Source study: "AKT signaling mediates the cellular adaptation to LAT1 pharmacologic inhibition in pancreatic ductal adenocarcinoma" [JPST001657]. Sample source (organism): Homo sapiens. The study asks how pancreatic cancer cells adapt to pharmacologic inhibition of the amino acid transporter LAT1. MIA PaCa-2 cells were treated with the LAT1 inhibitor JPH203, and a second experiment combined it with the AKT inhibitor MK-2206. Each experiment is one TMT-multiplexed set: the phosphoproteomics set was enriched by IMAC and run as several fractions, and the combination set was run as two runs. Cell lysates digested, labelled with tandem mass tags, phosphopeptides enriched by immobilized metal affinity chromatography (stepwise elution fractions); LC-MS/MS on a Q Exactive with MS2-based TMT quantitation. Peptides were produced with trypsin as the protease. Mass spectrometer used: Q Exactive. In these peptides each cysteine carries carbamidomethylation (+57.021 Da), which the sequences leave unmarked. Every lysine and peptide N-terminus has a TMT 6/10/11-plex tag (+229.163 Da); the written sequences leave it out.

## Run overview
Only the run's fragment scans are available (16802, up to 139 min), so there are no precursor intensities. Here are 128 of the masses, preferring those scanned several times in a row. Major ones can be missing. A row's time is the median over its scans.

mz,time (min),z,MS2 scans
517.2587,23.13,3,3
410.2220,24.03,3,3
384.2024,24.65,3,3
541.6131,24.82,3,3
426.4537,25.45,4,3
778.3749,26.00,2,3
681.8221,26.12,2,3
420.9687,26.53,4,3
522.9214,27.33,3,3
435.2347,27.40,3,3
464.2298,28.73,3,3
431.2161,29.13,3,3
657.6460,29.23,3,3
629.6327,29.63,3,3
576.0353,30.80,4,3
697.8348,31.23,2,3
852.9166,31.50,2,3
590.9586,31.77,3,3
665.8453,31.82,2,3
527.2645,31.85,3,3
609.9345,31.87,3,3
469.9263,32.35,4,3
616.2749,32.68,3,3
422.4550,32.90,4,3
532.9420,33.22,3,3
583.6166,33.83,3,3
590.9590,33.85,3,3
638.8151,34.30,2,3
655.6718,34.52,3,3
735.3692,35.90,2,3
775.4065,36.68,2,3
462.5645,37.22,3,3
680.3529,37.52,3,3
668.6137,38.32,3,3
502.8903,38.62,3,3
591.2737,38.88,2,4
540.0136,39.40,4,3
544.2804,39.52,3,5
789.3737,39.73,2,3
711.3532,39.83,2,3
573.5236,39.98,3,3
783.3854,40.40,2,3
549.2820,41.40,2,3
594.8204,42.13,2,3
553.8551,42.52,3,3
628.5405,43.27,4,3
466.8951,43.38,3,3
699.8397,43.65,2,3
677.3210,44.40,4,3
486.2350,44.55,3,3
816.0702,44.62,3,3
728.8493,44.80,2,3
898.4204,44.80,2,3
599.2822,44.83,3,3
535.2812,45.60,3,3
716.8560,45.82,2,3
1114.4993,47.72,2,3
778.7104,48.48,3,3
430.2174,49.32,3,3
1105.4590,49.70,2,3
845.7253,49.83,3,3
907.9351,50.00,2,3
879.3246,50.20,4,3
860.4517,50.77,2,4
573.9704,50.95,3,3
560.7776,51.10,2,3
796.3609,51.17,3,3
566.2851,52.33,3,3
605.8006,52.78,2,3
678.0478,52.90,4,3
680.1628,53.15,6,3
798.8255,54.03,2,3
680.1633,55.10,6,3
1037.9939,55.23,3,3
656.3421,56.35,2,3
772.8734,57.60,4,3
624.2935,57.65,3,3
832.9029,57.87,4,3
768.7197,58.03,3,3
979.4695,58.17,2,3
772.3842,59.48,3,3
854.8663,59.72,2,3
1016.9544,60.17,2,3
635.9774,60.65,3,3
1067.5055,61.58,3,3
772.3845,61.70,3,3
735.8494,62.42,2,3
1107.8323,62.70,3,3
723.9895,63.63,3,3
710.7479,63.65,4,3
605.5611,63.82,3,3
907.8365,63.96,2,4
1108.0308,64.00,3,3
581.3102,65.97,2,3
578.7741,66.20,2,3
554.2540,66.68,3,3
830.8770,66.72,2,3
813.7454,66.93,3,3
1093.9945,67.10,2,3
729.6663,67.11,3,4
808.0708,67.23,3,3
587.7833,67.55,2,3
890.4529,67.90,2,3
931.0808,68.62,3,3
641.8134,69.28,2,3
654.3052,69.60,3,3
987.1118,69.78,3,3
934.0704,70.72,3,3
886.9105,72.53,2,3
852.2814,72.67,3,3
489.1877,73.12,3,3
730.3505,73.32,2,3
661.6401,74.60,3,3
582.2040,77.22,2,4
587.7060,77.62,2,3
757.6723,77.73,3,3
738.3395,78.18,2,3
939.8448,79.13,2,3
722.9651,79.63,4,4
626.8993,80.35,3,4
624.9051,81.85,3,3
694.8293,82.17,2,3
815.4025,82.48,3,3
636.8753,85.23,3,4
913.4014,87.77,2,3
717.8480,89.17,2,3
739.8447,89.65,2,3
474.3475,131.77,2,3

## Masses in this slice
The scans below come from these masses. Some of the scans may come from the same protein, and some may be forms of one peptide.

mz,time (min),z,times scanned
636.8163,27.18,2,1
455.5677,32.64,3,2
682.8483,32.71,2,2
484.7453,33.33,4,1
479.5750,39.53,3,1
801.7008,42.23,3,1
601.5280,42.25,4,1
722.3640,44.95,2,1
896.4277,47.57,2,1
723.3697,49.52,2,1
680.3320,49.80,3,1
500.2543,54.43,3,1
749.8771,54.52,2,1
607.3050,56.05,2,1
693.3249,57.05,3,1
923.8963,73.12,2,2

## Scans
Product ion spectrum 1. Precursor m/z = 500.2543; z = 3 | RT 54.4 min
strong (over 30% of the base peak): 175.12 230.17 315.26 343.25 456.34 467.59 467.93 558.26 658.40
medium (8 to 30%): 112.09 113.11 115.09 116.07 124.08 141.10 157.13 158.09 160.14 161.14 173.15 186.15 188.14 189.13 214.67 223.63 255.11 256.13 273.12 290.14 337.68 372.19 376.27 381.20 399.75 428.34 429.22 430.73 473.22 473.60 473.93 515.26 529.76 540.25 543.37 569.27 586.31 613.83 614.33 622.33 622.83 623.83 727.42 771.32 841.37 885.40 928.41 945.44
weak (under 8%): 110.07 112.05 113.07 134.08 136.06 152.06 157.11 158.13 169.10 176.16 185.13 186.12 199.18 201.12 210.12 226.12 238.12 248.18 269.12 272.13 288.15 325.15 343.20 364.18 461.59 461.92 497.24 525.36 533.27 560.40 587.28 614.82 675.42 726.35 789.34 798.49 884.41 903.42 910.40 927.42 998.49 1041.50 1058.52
Fragment matches: y_1 +R 175.12; y_2 +D 290.14; y_3(2+) +R 223.63; y_4(2+) +E 288.15; y_5(2+) +V 337.68; b_1 +L 343.25; b_2 +I 456.34; b_3 +S 543.37; b_4 +D 658.40; y_1-H2O 157.11; y_1-NH3 158.09; y_2-H2O 272.13; y_2-NH3 273.12; y_3-NH3 429.22; y_4-NH3 558.26; y_6-H3PO4(2+) 372.19; y_8-H3PO4 945.44; y_8-H3PO4(2+) 473.22; y_9-H3PO4 1058.52; y_9-H3PO4(2+) 529.76; b_3-H2O 525.36; b_5-H3PO4 727.42; b_9-H3PO4(2+) 613.83; a_1 315.26; a_2 428.34; precursor-H3PO4(3+) 467.59; int IS 201.12; R-NH3 immonium 112.09; whole tag 230.17; precursor-H3PO4(3+) isotope 467.93; b_9-H3PO4(2+) isotope 614.33
Candidate: LISDS(ph)VERDR
Probability: 0.99
From: Zinc finger CCCH domain-containing protein 13 (ZC3H13, Q5T200)

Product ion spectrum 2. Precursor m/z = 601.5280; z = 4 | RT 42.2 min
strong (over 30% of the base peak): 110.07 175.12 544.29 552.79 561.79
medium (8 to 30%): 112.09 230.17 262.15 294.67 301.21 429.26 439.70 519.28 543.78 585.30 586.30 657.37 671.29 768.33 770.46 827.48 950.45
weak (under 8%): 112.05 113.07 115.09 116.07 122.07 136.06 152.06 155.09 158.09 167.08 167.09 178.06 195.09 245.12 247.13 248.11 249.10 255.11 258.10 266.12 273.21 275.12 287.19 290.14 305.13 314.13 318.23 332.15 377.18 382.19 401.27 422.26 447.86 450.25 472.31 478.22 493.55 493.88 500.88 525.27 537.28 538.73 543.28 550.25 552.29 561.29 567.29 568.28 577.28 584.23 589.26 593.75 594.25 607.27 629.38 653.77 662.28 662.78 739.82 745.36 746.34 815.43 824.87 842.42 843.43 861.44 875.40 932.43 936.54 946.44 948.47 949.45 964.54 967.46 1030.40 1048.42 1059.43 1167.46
Fragment matches: y_1 +R 175.12; y_2 +D 290.14; y_3 +S 377.18; y_4 +T 478.22; y_5 +E 607.27; y_6(2+) +R 382.19; y_7(2+) +D 439.70; b_1 +A 301.21; b_2 +Q 429.26; b_3 +D 544.29; b_4 +I 657.37; b_5 +I 770.46; b_6 +G 827.48; b_7 +H 964.54; y_1-NH3 158.09; y_5-H2O 589.26; y_6-H2O 745.36; y_6-NH3 746.34; y_9-H3PO4(2+) 538.73; y_11-H3PO4(2+) 671.29; y_12-H3PO4(2+) 739.82; y_13-H3PO4(2+) 768.33; y_14-H3PO4(2+) 824.87; a_1 273.21; a_2 401.27; a_4 629.38; a_7 936.54; int GH-CO 167.09; int GH 195.09; int HH-CO 247.13; int HQ 266.12; int HH 275.12; int GHH 332.15; H immonium 110.07; R-NH3 immonium 112.09; whole tag 230.17
Candidate: AQDIIGHHQS(ph)EDRETSDR
Probability: 0.99
From: Zinc finger CCCH domain-containing protein 13 (ZC3H13, Q5T200)

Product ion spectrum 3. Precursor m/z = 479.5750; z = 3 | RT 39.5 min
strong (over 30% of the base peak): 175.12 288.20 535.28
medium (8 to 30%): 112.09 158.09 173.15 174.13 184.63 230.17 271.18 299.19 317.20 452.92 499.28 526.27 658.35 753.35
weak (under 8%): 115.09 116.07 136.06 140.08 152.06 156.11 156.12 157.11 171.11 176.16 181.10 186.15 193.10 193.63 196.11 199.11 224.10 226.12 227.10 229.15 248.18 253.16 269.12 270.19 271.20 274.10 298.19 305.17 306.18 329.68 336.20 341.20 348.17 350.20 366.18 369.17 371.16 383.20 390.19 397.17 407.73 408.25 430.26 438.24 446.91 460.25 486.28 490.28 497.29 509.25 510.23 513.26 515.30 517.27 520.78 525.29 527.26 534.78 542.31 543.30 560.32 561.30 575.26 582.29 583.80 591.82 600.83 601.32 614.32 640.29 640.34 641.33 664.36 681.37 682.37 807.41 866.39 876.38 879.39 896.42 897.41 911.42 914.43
Fragment matches: y_1 +R 175.12; y_2 +L 288.20; y_4 +GD 460.25; y_5 +T 561.30; y_6 +P 658.35; y_6(2+) 329.68; y_7(2+) +R 407.73; y_9(2+) +PE 520.78; b_1 +S(ph) 397.17; b_4(2+) +PER 390.19; b_8(2+) 575.26; y_1-H2O 157.11; y_1-NH3 158.09; y_2-H2O 270.19; y_2-NH3 271.18; y_6-H2O 640.34; y_6-NH3 641.33; b_3-H3PO4 525.29; b_4-H3PO4(2+) 341.20; b_8-H3PO4(2+) 526.27; a_1 369.17; precursor-H3PO4(3+) 446.91; int PT-CO 171.11; int PT-H2O 181.10; int PT 199.11; int PE 227.10; int TGD 274.10; int PTGD 371.16; int PER 383.20; R-NH3 immonium 112.09; whole tag 230.17
Candidate: S(ph)PERPTGDLR
Probability: 0.99
From: Zinc finger CCCH domain-containing protein 13 (ZC3H13, Q5T200)

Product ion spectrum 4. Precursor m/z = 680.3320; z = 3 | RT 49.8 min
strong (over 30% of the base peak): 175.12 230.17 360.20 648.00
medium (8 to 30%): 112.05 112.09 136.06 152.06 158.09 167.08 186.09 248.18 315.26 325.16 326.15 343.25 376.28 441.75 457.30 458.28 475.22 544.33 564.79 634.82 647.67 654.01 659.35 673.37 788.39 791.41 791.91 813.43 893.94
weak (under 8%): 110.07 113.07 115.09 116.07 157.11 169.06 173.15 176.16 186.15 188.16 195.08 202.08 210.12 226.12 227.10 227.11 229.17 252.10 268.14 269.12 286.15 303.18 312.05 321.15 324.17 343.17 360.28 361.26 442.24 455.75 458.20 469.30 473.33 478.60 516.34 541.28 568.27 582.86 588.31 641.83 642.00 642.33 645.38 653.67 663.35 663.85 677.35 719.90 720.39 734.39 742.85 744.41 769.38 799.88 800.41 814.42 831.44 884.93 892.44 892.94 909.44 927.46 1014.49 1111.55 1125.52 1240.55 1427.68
Fragment matches: y_1 +R 175.12; y_2 +Q 303.18; y_3 +G 360.20; y_4 +N(deam) 475.22; y_5 +I 588.31; y_6 +A 659.35; y_7 +E 788.39; b_1 +L 343.25; b_2 +N 457.30; b_3 +S 544.33; b_4 +E 673.37; b_5 +A 744.41; b_6 +S 831.44; y_1-H2O 157.11; y_1-NH3 158.09; y_2-NH3 286.15; y_3-NH3 343.17; y_4-NH3 458.20; y_8-NH3 927.46; y_12-H3PO4(2+) 634.82; y_14-H3PO4(2+) 742.85; y_15-H3PO4(2+) 799.88; b_6-H2O 813.43; b_6-NH3 814.42; b_10-H3PO4(2+) 641.83; b_11-H3PO4(2+) 677.35; b_13-H3PO4(2+) 791.41; a_1 315.26; a_3 516.34; a_4 645.38; precursor-H3PO4(3+) 647.67; int GQ 186.09; int NS 202.08; R-NH3 immonium 112.09; whole tag 230.17; precursor-H3PO4(3+) isotope 648.00; b_13-H3PO4(2+) isotope 791.91
Candidate: LNSEASPS(ph)REAIN(deam)GQR
Probability: 0.90
From: Chromatin assembly factor 1 subunit A (CHAF1A, Q13111)

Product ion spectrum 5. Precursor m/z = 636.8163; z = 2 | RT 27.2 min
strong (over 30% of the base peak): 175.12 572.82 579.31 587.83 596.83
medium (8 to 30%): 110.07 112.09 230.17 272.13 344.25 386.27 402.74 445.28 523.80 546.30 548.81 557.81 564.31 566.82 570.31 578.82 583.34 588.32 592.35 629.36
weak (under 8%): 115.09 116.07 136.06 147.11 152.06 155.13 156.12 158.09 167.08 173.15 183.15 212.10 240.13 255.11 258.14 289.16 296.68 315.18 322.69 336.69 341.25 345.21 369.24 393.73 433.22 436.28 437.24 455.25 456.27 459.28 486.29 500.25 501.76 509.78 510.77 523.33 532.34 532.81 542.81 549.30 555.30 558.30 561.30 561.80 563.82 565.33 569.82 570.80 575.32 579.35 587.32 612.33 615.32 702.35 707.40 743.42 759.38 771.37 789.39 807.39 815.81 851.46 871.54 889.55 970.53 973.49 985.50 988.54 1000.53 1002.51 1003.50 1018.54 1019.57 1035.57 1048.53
Fragment matches: y_1 +R 175.12; y_2 +N 289.16; y_4 +GS 433.22; y_5 +L 546.30; b_1 +R 386.27; y_1-NH3 158.09; y_2-NH3 272.13; y_6-H3PO4 615.32; y_7-H3PO4 702.35; y_8-H3PO4 789.39; b_2-NH3 456.27; b_4-H3PO4 629.36; b_4-H3PO4(2+) 315.18; b_8-H3PO4 1000.53; a_3 532.34; precursor-H3PO4(2+) 587.83; int LGS-H2O 240.13; int LGS 258.14; R-NH3 immonium 112.09; whole tag 230.17
Candidate: RSSS(ph)LGSNR
Probability: 0.95
From: Zinc finger CCCH domain-containing protein 13 (ZC3H13, Q5T200)

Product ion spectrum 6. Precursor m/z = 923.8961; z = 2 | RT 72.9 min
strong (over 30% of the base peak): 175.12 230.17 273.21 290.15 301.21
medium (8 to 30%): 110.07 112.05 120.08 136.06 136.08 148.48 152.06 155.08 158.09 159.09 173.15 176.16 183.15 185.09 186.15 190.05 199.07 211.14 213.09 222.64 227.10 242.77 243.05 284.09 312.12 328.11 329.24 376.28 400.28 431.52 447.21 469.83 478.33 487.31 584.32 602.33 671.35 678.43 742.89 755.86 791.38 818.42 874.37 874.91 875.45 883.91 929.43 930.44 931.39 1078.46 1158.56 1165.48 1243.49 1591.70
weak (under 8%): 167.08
Fragment matches: y_1 +R 175.12; y_2 +D 290.15; y_7 874.37; y_8 +G 931.39; y_9 +F 1078.46; b_1 +A 301.21; b_2 +V 400.28; b_3 +S 487.31; b_4 +D 602.33; y_1-NH3 158.09; b_4-H2O 584.32; b_5-H3PO4 671.35; b_6-H3PO4 818.42; b_7-H3PO4 875.45; b_10-H3PO4 1158.56; a_1 273.21; precursor-H3PO4(2+) 874.91; int GP 155.08; F immonium 120.08; W immonium 159.09; whole tag 230.17
Candidate: AVSDS(ph)FGPGEWDDR
Probability: 0.95
From: Protein lifeguard 3 (TMBIM1, Q969X1)

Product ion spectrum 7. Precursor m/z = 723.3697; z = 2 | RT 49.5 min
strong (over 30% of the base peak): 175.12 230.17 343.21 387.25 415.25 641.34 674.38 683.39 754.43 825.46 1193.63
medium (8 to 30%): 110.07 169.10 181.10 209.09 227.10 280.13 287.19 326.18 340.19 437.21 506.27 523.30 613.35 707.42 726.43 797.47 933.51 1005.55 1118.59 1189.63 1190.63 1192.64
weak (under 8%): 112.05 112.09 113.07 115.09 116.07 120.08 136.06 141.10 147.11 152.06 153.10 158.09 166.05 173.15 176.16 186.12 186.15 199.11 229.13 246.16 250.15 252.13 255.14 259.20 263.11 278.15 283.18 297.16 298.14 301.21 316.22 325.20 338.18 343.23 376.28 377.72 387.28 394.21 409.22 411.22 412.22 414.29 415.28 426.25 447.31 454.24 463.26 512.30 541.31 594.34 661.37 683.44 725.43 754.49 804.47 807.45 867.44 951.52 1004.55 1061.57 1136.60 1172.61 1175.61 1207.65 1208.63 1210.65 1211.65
Fragment matches: y_1 +R 175.12; y_2 +A 246.16; y_3 +P 343.21; b_1 +G 287.19; b_3 +GA 415.25; b_4 +P 512.30; b_5 +E 641.34; b_6 +L 754.43; b_7 +A 825.46; y_1-NH3 158.09; y_2-NH3 229.13; y_3-H2O 325.20; y_3-NH3 326.18; y_4-H3PO4 426.25; y_5-H3PO4 523.30; y_6-H3PO4 594.34; y_7-H3PO4 707.42; y_9-H3PO4 933.51; y_10-H3PO4 1004.55; y_11-H3PO4 1061.57; b_7-H2O 807.45; b_9-H3PO4 1005.55; a_1 259.20; a_2 316.22; a_3 387.25; a_5 613.35; a_6 726.43; a_7 797.47; precursor-H3PO4(2+) 674.38; int AP-CO 141.10; int AP 169.10; int PE-CO 199.11; int PE-H2O 209.09; int PE 227.10; int APE-H2O 280.13; int APE 298.14; int PEL 340.19; int APEL 411.22; R-NH3 immonium 112.09; whole tag 230.17
Candidate: GGAPELAPT(ph)PAR
Probability: 0.99
From: Protein sprouty homolog 4 (SPRY4, Q9C004)

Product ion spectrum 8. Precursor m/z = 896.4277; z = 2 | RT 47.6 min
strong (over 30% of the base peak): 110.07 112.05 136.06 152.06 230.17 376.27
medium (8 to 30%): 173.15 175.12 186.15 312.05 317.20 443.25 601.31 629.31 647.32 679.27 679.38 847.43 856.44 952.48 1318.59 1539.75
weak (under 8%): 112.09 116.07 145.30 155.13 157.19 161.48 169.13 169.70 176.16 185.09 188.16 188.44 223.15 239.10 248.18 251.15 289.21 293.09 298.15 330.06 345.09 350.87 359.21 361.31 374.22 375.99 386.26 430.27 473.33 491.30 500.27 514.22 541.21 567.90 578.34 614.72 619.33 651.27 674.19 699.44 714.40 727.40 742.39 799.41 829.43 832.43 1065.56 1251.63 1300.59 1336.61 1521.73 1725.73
Fragment matches: y_1 +K 376.27; y_2 +D 491.30; y_3 +S 578.34; y_4 +T 679.38; y_7 +GSE 952.48; y_8 +I 1065.56; y_10 +GE 1251.63; b_1 +S 317.20; b_2 +G 374.22; b_3-H3PO4 443.25; b_4-H3PO4 500.27; b_5-H3PO4 629.31; b_6-H3PO4 742.39; b_7-H3PO4 799.41; b_12-H3PO4 1318.59; a_1 289.21; precursor-H3PO4(2+) 847.43; whole tag 230.17
Candidate: SGS(ph)GEIGSETSDK
Probability: 0.99
From: Bridge-like lipid transfer protein family member 3B (BLTP3B, A0JNW5)

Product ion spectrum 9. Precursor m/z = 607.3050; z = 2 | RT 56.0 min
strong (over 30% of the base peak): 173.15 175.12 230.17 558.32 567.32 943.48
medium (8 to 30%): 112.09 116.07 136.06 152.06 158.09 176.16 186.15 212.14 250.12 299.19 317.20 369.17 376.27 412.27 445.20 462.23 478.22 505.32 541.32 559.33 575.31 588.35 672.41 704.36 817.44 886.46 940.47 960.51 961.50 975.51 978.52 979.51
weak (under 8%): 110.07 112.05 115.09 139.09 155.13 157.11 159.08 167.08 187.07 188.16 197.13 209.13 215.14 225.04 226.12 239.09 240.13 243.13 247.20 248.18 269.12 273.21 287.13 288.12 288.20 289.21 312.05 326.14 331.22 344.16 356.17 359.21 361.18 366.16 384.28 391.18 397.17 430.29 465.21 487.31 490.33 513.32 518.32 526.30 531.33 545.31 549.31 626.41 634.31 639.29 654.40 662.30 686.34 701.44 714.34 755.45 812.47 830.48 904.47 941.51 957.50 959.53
Fragment matches: y_1 +R 175.12; y_3 +GE 361.18; y_4 +T 462.23; y_5 +I 575.31; y_6 +E 704.36; y_7 +L 817.44; b_1 +S(ph) 397.17; b_3 +LE 639.29; y_1-H2O 157.11; y_1-NH3 158.09; y_2-NH3 287.13; y_3-NH3 344.16; y_4-NH3 445.20; y_6-H2O 686.34; b_2-H3PO4 412.27; b_3-H3PO4 541.32; b_4-H3PO4 654.40; b_5-H3PO4 755.45; b_6-H3PO4 812.47; b_7-H3PO4 941.51; a_1 369.17; precursor-H3PO4(2+) 558.32; int TGE 288.12; R-NH3 immonium 112.09; whole tag 230.17
Candidate: S(ph)LEITGER
Probability: 0.99
From: Zinc finger CCCH domain-containing protein 13 (ZC3H13, Q5T200)

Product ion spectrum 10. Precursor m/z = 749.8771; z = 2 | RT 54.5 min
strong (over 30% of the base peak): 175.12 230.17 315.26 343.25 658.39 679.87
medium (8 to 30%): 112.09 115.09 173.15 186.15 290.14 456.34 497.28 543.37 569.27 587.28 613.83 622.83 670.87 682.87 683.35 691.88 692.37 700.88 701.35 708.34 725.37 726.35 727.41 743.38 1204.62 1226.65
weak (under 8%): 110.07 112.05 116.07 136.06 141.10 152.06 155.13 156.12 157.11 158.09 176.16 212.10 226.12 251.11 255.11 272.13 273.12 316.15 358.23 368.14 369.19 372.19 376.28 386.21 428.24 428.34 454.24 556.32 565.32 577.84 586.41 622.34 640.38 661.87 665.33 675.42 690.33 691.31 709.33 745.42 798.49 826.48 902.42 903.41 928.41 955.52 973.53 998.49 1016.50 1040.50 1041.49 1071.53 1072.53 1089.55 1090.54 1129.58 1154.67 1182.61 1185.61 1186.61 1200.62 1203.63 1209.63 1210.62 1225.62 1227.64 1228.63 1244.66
Same neutral mass as scan 1, at another charge and at about the same time. Shared peaks include that scan's b_1, b_2, b_3, b_4, y_1 and y_2.
Fragment matches: y_1 +R 175.12; y_2 +D 290.14; b_1 +L 343.25; b_2 +I 456.34; b_3 +S 543.37; b_4 +D 658.39; y_1-H2O 157.11; y_1-NH3 158.09; y_2-H2O 272.13; y_2-NH3 273.12; y_3-H2O 428.24; y_6-H3PO4 743.38; y_6-H3PO4(2+) 372.19; b_4-H2O 640.38; b_5-H3PO4 727.41; b_6-H3PO4 826.48; b_7-H3PO4 955.52; b_8-H3PO4(2+) 556.32; b_9-H3PO4 1226.65; b_9-H3PO4(2+) 613.83; a_1 315.26; a_2 428.34; precursor-H3PO4(2+) 700.88; int ISD 316.15; R-NH3 immonium 112.09; whole tag 230.17
Candidate: LISDS(ph)VERDR
Probability: 0.99
From: Zinc finger CCCH domain-containing protein 13 (ZC3H13, Q5T200)

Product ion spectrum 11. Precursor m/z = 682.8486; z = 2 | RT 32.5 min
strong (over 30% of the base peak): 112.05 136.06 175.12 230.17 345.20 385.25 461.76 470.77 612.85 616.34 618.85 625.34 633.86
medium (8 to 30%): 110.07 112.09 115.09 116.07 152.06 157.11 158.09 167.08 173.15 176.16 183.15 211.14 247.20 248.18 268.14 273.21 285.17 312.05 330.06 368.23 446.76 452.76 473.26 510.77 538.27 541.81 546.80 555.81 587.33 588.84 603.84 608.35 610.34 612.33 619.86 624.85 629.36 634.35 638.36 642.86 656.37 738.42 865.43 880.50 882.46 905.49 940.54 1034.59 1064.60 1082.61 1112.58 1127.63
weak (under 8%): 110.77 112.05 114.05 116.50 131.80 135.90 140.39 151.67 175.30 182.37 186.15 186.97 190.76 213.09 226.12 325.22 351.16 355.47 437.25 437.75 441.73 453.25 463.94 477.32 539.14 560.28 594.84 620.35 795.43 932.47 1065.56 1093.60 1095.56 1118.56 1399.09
Fragment matches: y_1 +R 175.12; y_3 +PI 385.25; b_1 +D 345.20; b_2 +Q 473.26; b_3 +R 629.36; y_1-H2O 157.11; y_1-NH3 158.09; y_3-NH3 368.23; y_6-H3PO4 638.36; y_8-H3PO4(2+) 461.76; b_3-NH3 612.33; b_5-H2O 795.43; b_6-H3PO4 882.46; b_6-H3PO4(2+) 441.73; b_8-H3PO4(2+) 546.80; precursor-H3PO4(2+) 633.86; R-NH3 immonium 112.09; whole tag 230.17
Candidate: DQRPSS(ph)PIR
Probability: 0.90
Competing matches: DQRPS(ph)SPIR - 0.05
From: Zinc finger CCCH domain-containing protein 13 (ZC3H13, Q5T200)

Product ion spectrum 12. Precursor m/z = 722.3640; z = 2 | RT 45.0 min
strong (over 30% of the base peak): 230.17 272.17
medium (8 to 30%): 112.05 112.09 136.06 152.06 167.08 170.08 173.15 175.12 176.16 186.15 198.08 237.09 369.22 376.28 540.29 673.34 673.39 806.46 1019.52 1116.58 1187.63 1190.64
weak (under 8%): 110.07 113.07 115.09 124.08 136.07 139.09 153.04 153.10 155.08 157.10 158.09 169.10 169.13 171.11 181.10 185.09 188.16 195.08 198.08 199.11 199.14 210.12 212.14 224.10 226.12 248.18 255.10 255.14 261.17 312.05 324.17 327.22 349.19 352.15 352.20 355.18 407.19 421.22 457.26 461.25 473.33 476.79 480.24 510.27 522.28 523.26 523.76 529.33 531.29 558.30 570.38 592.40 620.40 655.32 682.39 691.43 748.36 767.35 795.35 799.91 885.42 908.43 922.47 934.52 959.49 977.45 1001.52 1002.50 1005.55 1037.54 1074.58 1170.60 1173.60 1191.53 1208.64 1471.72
Fragment matches: y_1 +R 175.12; y_2 +P 272.17; b_1 +P 327.22; b_4 +PPV 620.40; b_5 +A 691.43; b_6 +D 806.46; b_7 +Q 934.52; b_8 +A 1005.55; y_1-NH3 158.09; y_2-NH3 255.14; y_5-H3PO4 540.29; y_6-H3PO4 655.32; y_9-H3PO4 922.47; y_10-H3PO4 1019.52; b_9-H3PO4 1074.58; a_4 592.40; int PPVAD 480.24; R-NH3 immonium 112.09; whole tag 230.17
Candidate: PPPVADQAS(ph)PR
Probability: 0.99
From: Protein sprouty homolog 4 (SPRY4, Q9C004)

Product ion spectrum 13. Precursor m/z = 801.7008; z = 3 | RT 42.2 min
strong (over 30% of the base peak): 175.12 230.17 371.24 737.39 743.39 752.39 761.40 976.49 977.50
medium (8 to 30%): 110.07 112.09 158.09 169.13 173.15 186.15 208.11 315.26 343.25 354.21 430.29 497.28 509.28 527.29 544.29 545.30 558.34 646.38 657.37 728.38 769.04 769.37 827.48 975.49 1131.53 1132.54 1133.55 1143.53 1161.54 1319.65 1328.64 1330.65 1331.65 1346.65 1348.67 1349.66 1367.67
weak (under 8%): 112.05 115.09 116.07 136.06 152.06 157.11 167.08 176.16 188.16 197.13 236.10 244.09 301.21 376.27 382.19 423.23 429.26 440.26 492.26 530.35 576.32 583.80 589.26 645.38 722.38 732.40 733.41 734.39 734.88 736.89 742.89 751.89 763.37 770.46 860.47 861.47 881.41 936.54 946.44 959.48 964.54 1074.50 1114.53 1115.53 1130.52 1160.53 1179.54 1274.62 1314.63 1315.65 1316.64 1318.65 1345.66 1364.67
Same neutral mass as scan 2, in a different charge state and at about the same time. Shared peaks include scan 2's b_2, b_3, b_4, b_5, b_6, b_7, y_1 and y_6(2+).
Fragment matches: y_1 +R 175.12; y_6 763.37; y_6(2+) 382.19; b_1 +A 301.21; b_2 +Q 429.26; b_3 +D 544.29; b_4 +I 657.37; b_5 +I 770.46; b_6 +G 827.48; b_7 +H 964.54; y_1-H2O 157.11; y_1-NH3 158.09; y_5-H2O 589.26; y_15-H3PO4(2+) 881.41; a_7 936.54; precursor-H3PO4(3+) 769.04; H immonium 110.07; R-NH3 immonium 112.09; whole tag 230.17; precursor-H3PO4(3+) isotope 769.37
Candidate: AQDIIGHHQS(ph)EDRETSDR
Probability: 0.90
From: Zinc finger CCCH domain-containing protein 13 (ZC3H13, Q5T200)

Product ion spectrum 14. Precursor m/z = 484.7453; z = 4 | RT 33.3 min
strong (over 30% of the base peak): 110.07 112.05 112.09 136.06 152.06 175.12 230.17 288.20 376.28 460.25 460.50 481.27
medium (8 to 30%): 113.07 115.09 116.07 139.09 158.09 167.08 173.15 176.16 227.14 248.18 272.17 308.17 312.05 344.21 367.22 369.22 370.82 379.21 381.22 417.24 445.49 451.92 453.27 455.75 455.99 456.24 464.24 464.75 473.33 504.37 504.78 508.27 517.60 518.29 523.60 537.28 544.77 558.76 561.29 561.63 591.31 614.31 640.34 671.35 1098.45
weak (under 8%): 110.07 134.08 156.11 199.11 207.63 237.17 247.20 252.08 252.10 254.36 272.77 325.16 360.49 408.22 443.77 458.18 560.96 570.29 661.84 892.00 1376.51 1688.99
Fragment matches: y_1 +R 175.12; y_2 +I 288.20; y_3 +E 417.24; y_4 +T 518.29; y_6(2+) +SR 381.22; b_1 +N 344.21; b_2 +H 481.27; b_6(2+) 504.78; y_1-NH3 158.09; y_9-H3PO4(2+) 544.77; b_2-NH3 464.24; b_4-NH3(2+) 367.22; a_2 453.27; precursor-H3PO4(4+) 460.25; H immonium 110.07; R-NH3 immonium 112.09; whole tag 230.17; precursor-H3PO4(4+) isotope 460.50
Candidate: NHLREES(ph)SRTEIR
Probability: 0.80
Competing matches: NHLREESS(ph)RTEIR - 0.15
From: Zinc finger CCCH domain-containing protein 13 (ZC3H13, Q5T200)

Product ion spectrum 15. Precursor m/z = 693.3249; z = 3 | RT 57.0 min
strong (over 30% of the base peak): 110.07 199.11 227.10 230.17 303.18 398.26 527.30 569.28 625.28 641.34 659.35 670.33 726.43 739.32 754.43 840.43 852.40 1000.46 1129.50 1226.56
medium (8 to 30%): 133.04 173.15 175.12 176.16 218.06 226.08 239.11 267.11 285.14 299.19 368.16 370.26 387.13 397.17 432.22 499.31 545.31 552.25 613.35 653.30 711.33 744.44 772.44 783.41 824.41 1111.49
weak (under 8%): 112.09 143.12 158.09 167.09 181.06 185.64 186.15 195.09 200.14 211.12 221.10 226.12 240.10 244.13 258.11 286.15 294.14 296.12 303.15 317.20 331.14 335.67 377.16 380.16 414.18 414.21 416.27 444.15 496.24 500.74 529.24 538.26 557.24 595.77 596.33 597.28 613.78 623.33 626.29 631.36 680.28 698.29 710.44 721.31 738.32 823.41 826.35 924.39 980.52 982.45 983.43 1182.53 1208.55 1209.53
Fragment matches: y_1 +R 175.12; y_2 +Q 303.18; y_3 +E 432.22; y_4 +H 569.28; y_4(2+) 285.14; y_5 +T 670.33; y_5(2+) 335.67; y_6 +I 783.41; y_7 +G 840.43; y_8 +C 1000.46; y_8(2+) 500.74; y_9 +E 1129.50; y_10 +P 1226.56; y_10(2+) 613.78; b_1 +S(ph) 397.17; b_2 +V 496.24; b_3 +E 625.28; b_4 +N 739.32; b_5 +L 852.40; y_1-NH3 158.09; y_2-NH3 286.15; y_3-H2O 414.21; y_4-NH3 552.25; y_5-NH3 653.30; y_7-NH3 823.41; y_8-H2O 982.45; y_8-NH3 983.43; y_9-H2O 1111.49; y_10-H2O 1208.55; y_10-NH3 1209.53; b_2-H3PO4 398.26; b_3-H3PO4 527.30; b_4-H3PO4 641.34; b_4-H2O 721.31; b_5-H3PO4 754.43; b_7-H3PO4 980.52; a_3 597.28; a_4 711.33; a_5 824.41; int PE-CO 199.11; int TH-CO 211.12; int CG 218.06; int TH-H2O 221.10; int PE 227.10; int TH 239.11; int EQ-H2O 240.10; int EQ 258.11; int HE 267.11; int CGI 331.14; int THE 368.16; int PEC 387.13; int PECG 444.15; int PECGI 557.24; H immonium 110.07; R-NH3 immonium 112.09; C(cam) immonium 133.04; whole tag 230.17
Candidate: S(ph)VENLPECGITHEQR
Probability: 0.99
From: Isoform 2 of Phosphatidylinositol 4-kinase beta (PI4KB, Q9UBF8-2) (or a close relative)

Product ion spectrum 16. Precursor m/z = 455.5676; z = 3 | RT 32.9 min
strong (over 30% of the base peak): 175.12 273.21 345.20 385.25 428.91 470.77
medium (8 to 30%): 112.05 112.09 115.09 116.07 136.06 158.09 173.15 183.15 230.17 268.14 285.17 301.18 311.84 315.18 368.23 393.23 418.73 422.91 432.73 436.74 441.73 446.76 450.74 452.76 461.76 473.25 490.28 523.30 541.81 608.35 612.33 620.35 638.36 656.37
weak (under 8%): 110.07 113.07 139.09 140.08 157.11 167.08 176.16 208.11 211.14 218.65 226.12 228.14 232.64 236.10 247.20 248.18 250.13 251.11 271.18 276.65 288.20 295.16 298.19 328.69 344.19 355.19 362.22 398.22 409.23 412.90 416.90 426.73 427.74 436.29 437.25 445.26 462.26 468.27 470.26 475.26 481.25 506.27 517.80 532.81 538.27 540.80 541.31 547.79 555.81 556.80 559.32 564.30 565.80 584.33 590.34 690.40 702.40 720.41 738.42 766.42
Same neutral mass as scan 11, at another charge and at about the same time. A modification may sit on another residue here, which would move the fragments between the two sites. The peaks in common include that scan's b_1, b_2, y_1 and y_3.
Fragment matches: y_1 +R 175.12; y_2 +I 288.20; y_3 +P 385.25; b_1 +D 345.20; b_2 +Q 473.25; b_3(2+) +R 315.18; y_1-H2O 157.11; y_1-NH3 158.09; y_2-NH3 271.18; y_3-NH3 368.23; y_5-H3PO4 541.31; y_6-H3PO4 638.36; y_8-H3PO4(2+) 461.76; b_3-NH3 612.33; b_4-NH3(2+) 355.19; b_5-H3PO4(2+) 398.22; b_6-H3PO4(2+) 441.73; a_2 445.26; precursor-H3PO4(3+) 422.91; R-NH3 immonium 112.09; whole tag 230.17
Candidate: DQRPS(ph)SPIR
Probability: 0.50
Competing matches: DQRPSS(ph)PIR - 0.45
From: Zinc finger CCCH domain-containing protein 13 (ZC3H13, Q5T200)

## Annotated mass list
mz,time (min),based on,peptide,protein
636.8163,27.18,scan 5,RSSS(ph)LGSNR,ZC3H13
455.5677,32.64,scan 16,DQRPS(ph)SPIR (site uncertain),ZC3H13
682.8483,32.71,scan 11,DQRPSS(ph)PIR (site uncertain),ZC3H13
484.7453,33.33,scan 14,NHLREES(ph)SRTEIR (site uncertain),ZC3H13
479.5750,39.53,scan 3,S(ph)PERPTGDLR,ZC3H13
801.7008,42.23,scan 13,AQDIIGHHQS(ph)EDRETSDR,ZC3H13
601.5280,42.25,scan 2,AQDIIGHHQS(ph)EDRETSDR,ZC3H13
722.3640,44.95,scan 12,PPPVADQAS(ph)PR,SPRY4
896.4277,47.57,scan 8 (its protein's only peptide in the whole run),SGS(ph)GEIGSETSDK,BLTP3B (rests on one peptide)
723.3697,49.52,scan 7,GGAPELAPT(ph)PAR,SPRY4
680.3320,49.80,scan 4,LNSEASPS(ph)REAIN(deam)GQR,CHAF1A
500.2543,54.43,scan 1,LISDS(ph)VERDR,ZC3H13
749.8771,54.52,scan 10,LISDS(ph)VERDR,ZC3H13
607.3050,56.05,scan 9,S(ph)LEITGER,ZC3H13
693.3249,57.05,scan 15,S(ph)VENLPECGITHEQR,PI4KB (or a close relative)
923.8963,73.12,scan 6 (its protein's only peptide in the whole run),AVSDS(ph)FGPGEWDDR,TMBIM1 (rests on one peptide)

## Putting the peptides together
- Scans 1, 2, 3, 5, 9, 10, 11, 13, 14 and 16: 7 peptides of Zinc finger CCCH domain-containing protein 13 (ZC3H13, Q5T200). These scans cover residues 77-86, 532-544, 638-646, 934-951, 1188-1196, 1240-1247 and 1362-1371 of its 1668 residues.
- Scans 7 and 12: 2 peptides of Protein sprouty homolog 4 (SPRY4, Q9C004). These scans cover residues 69-80 and 117-127 of its 299 residues.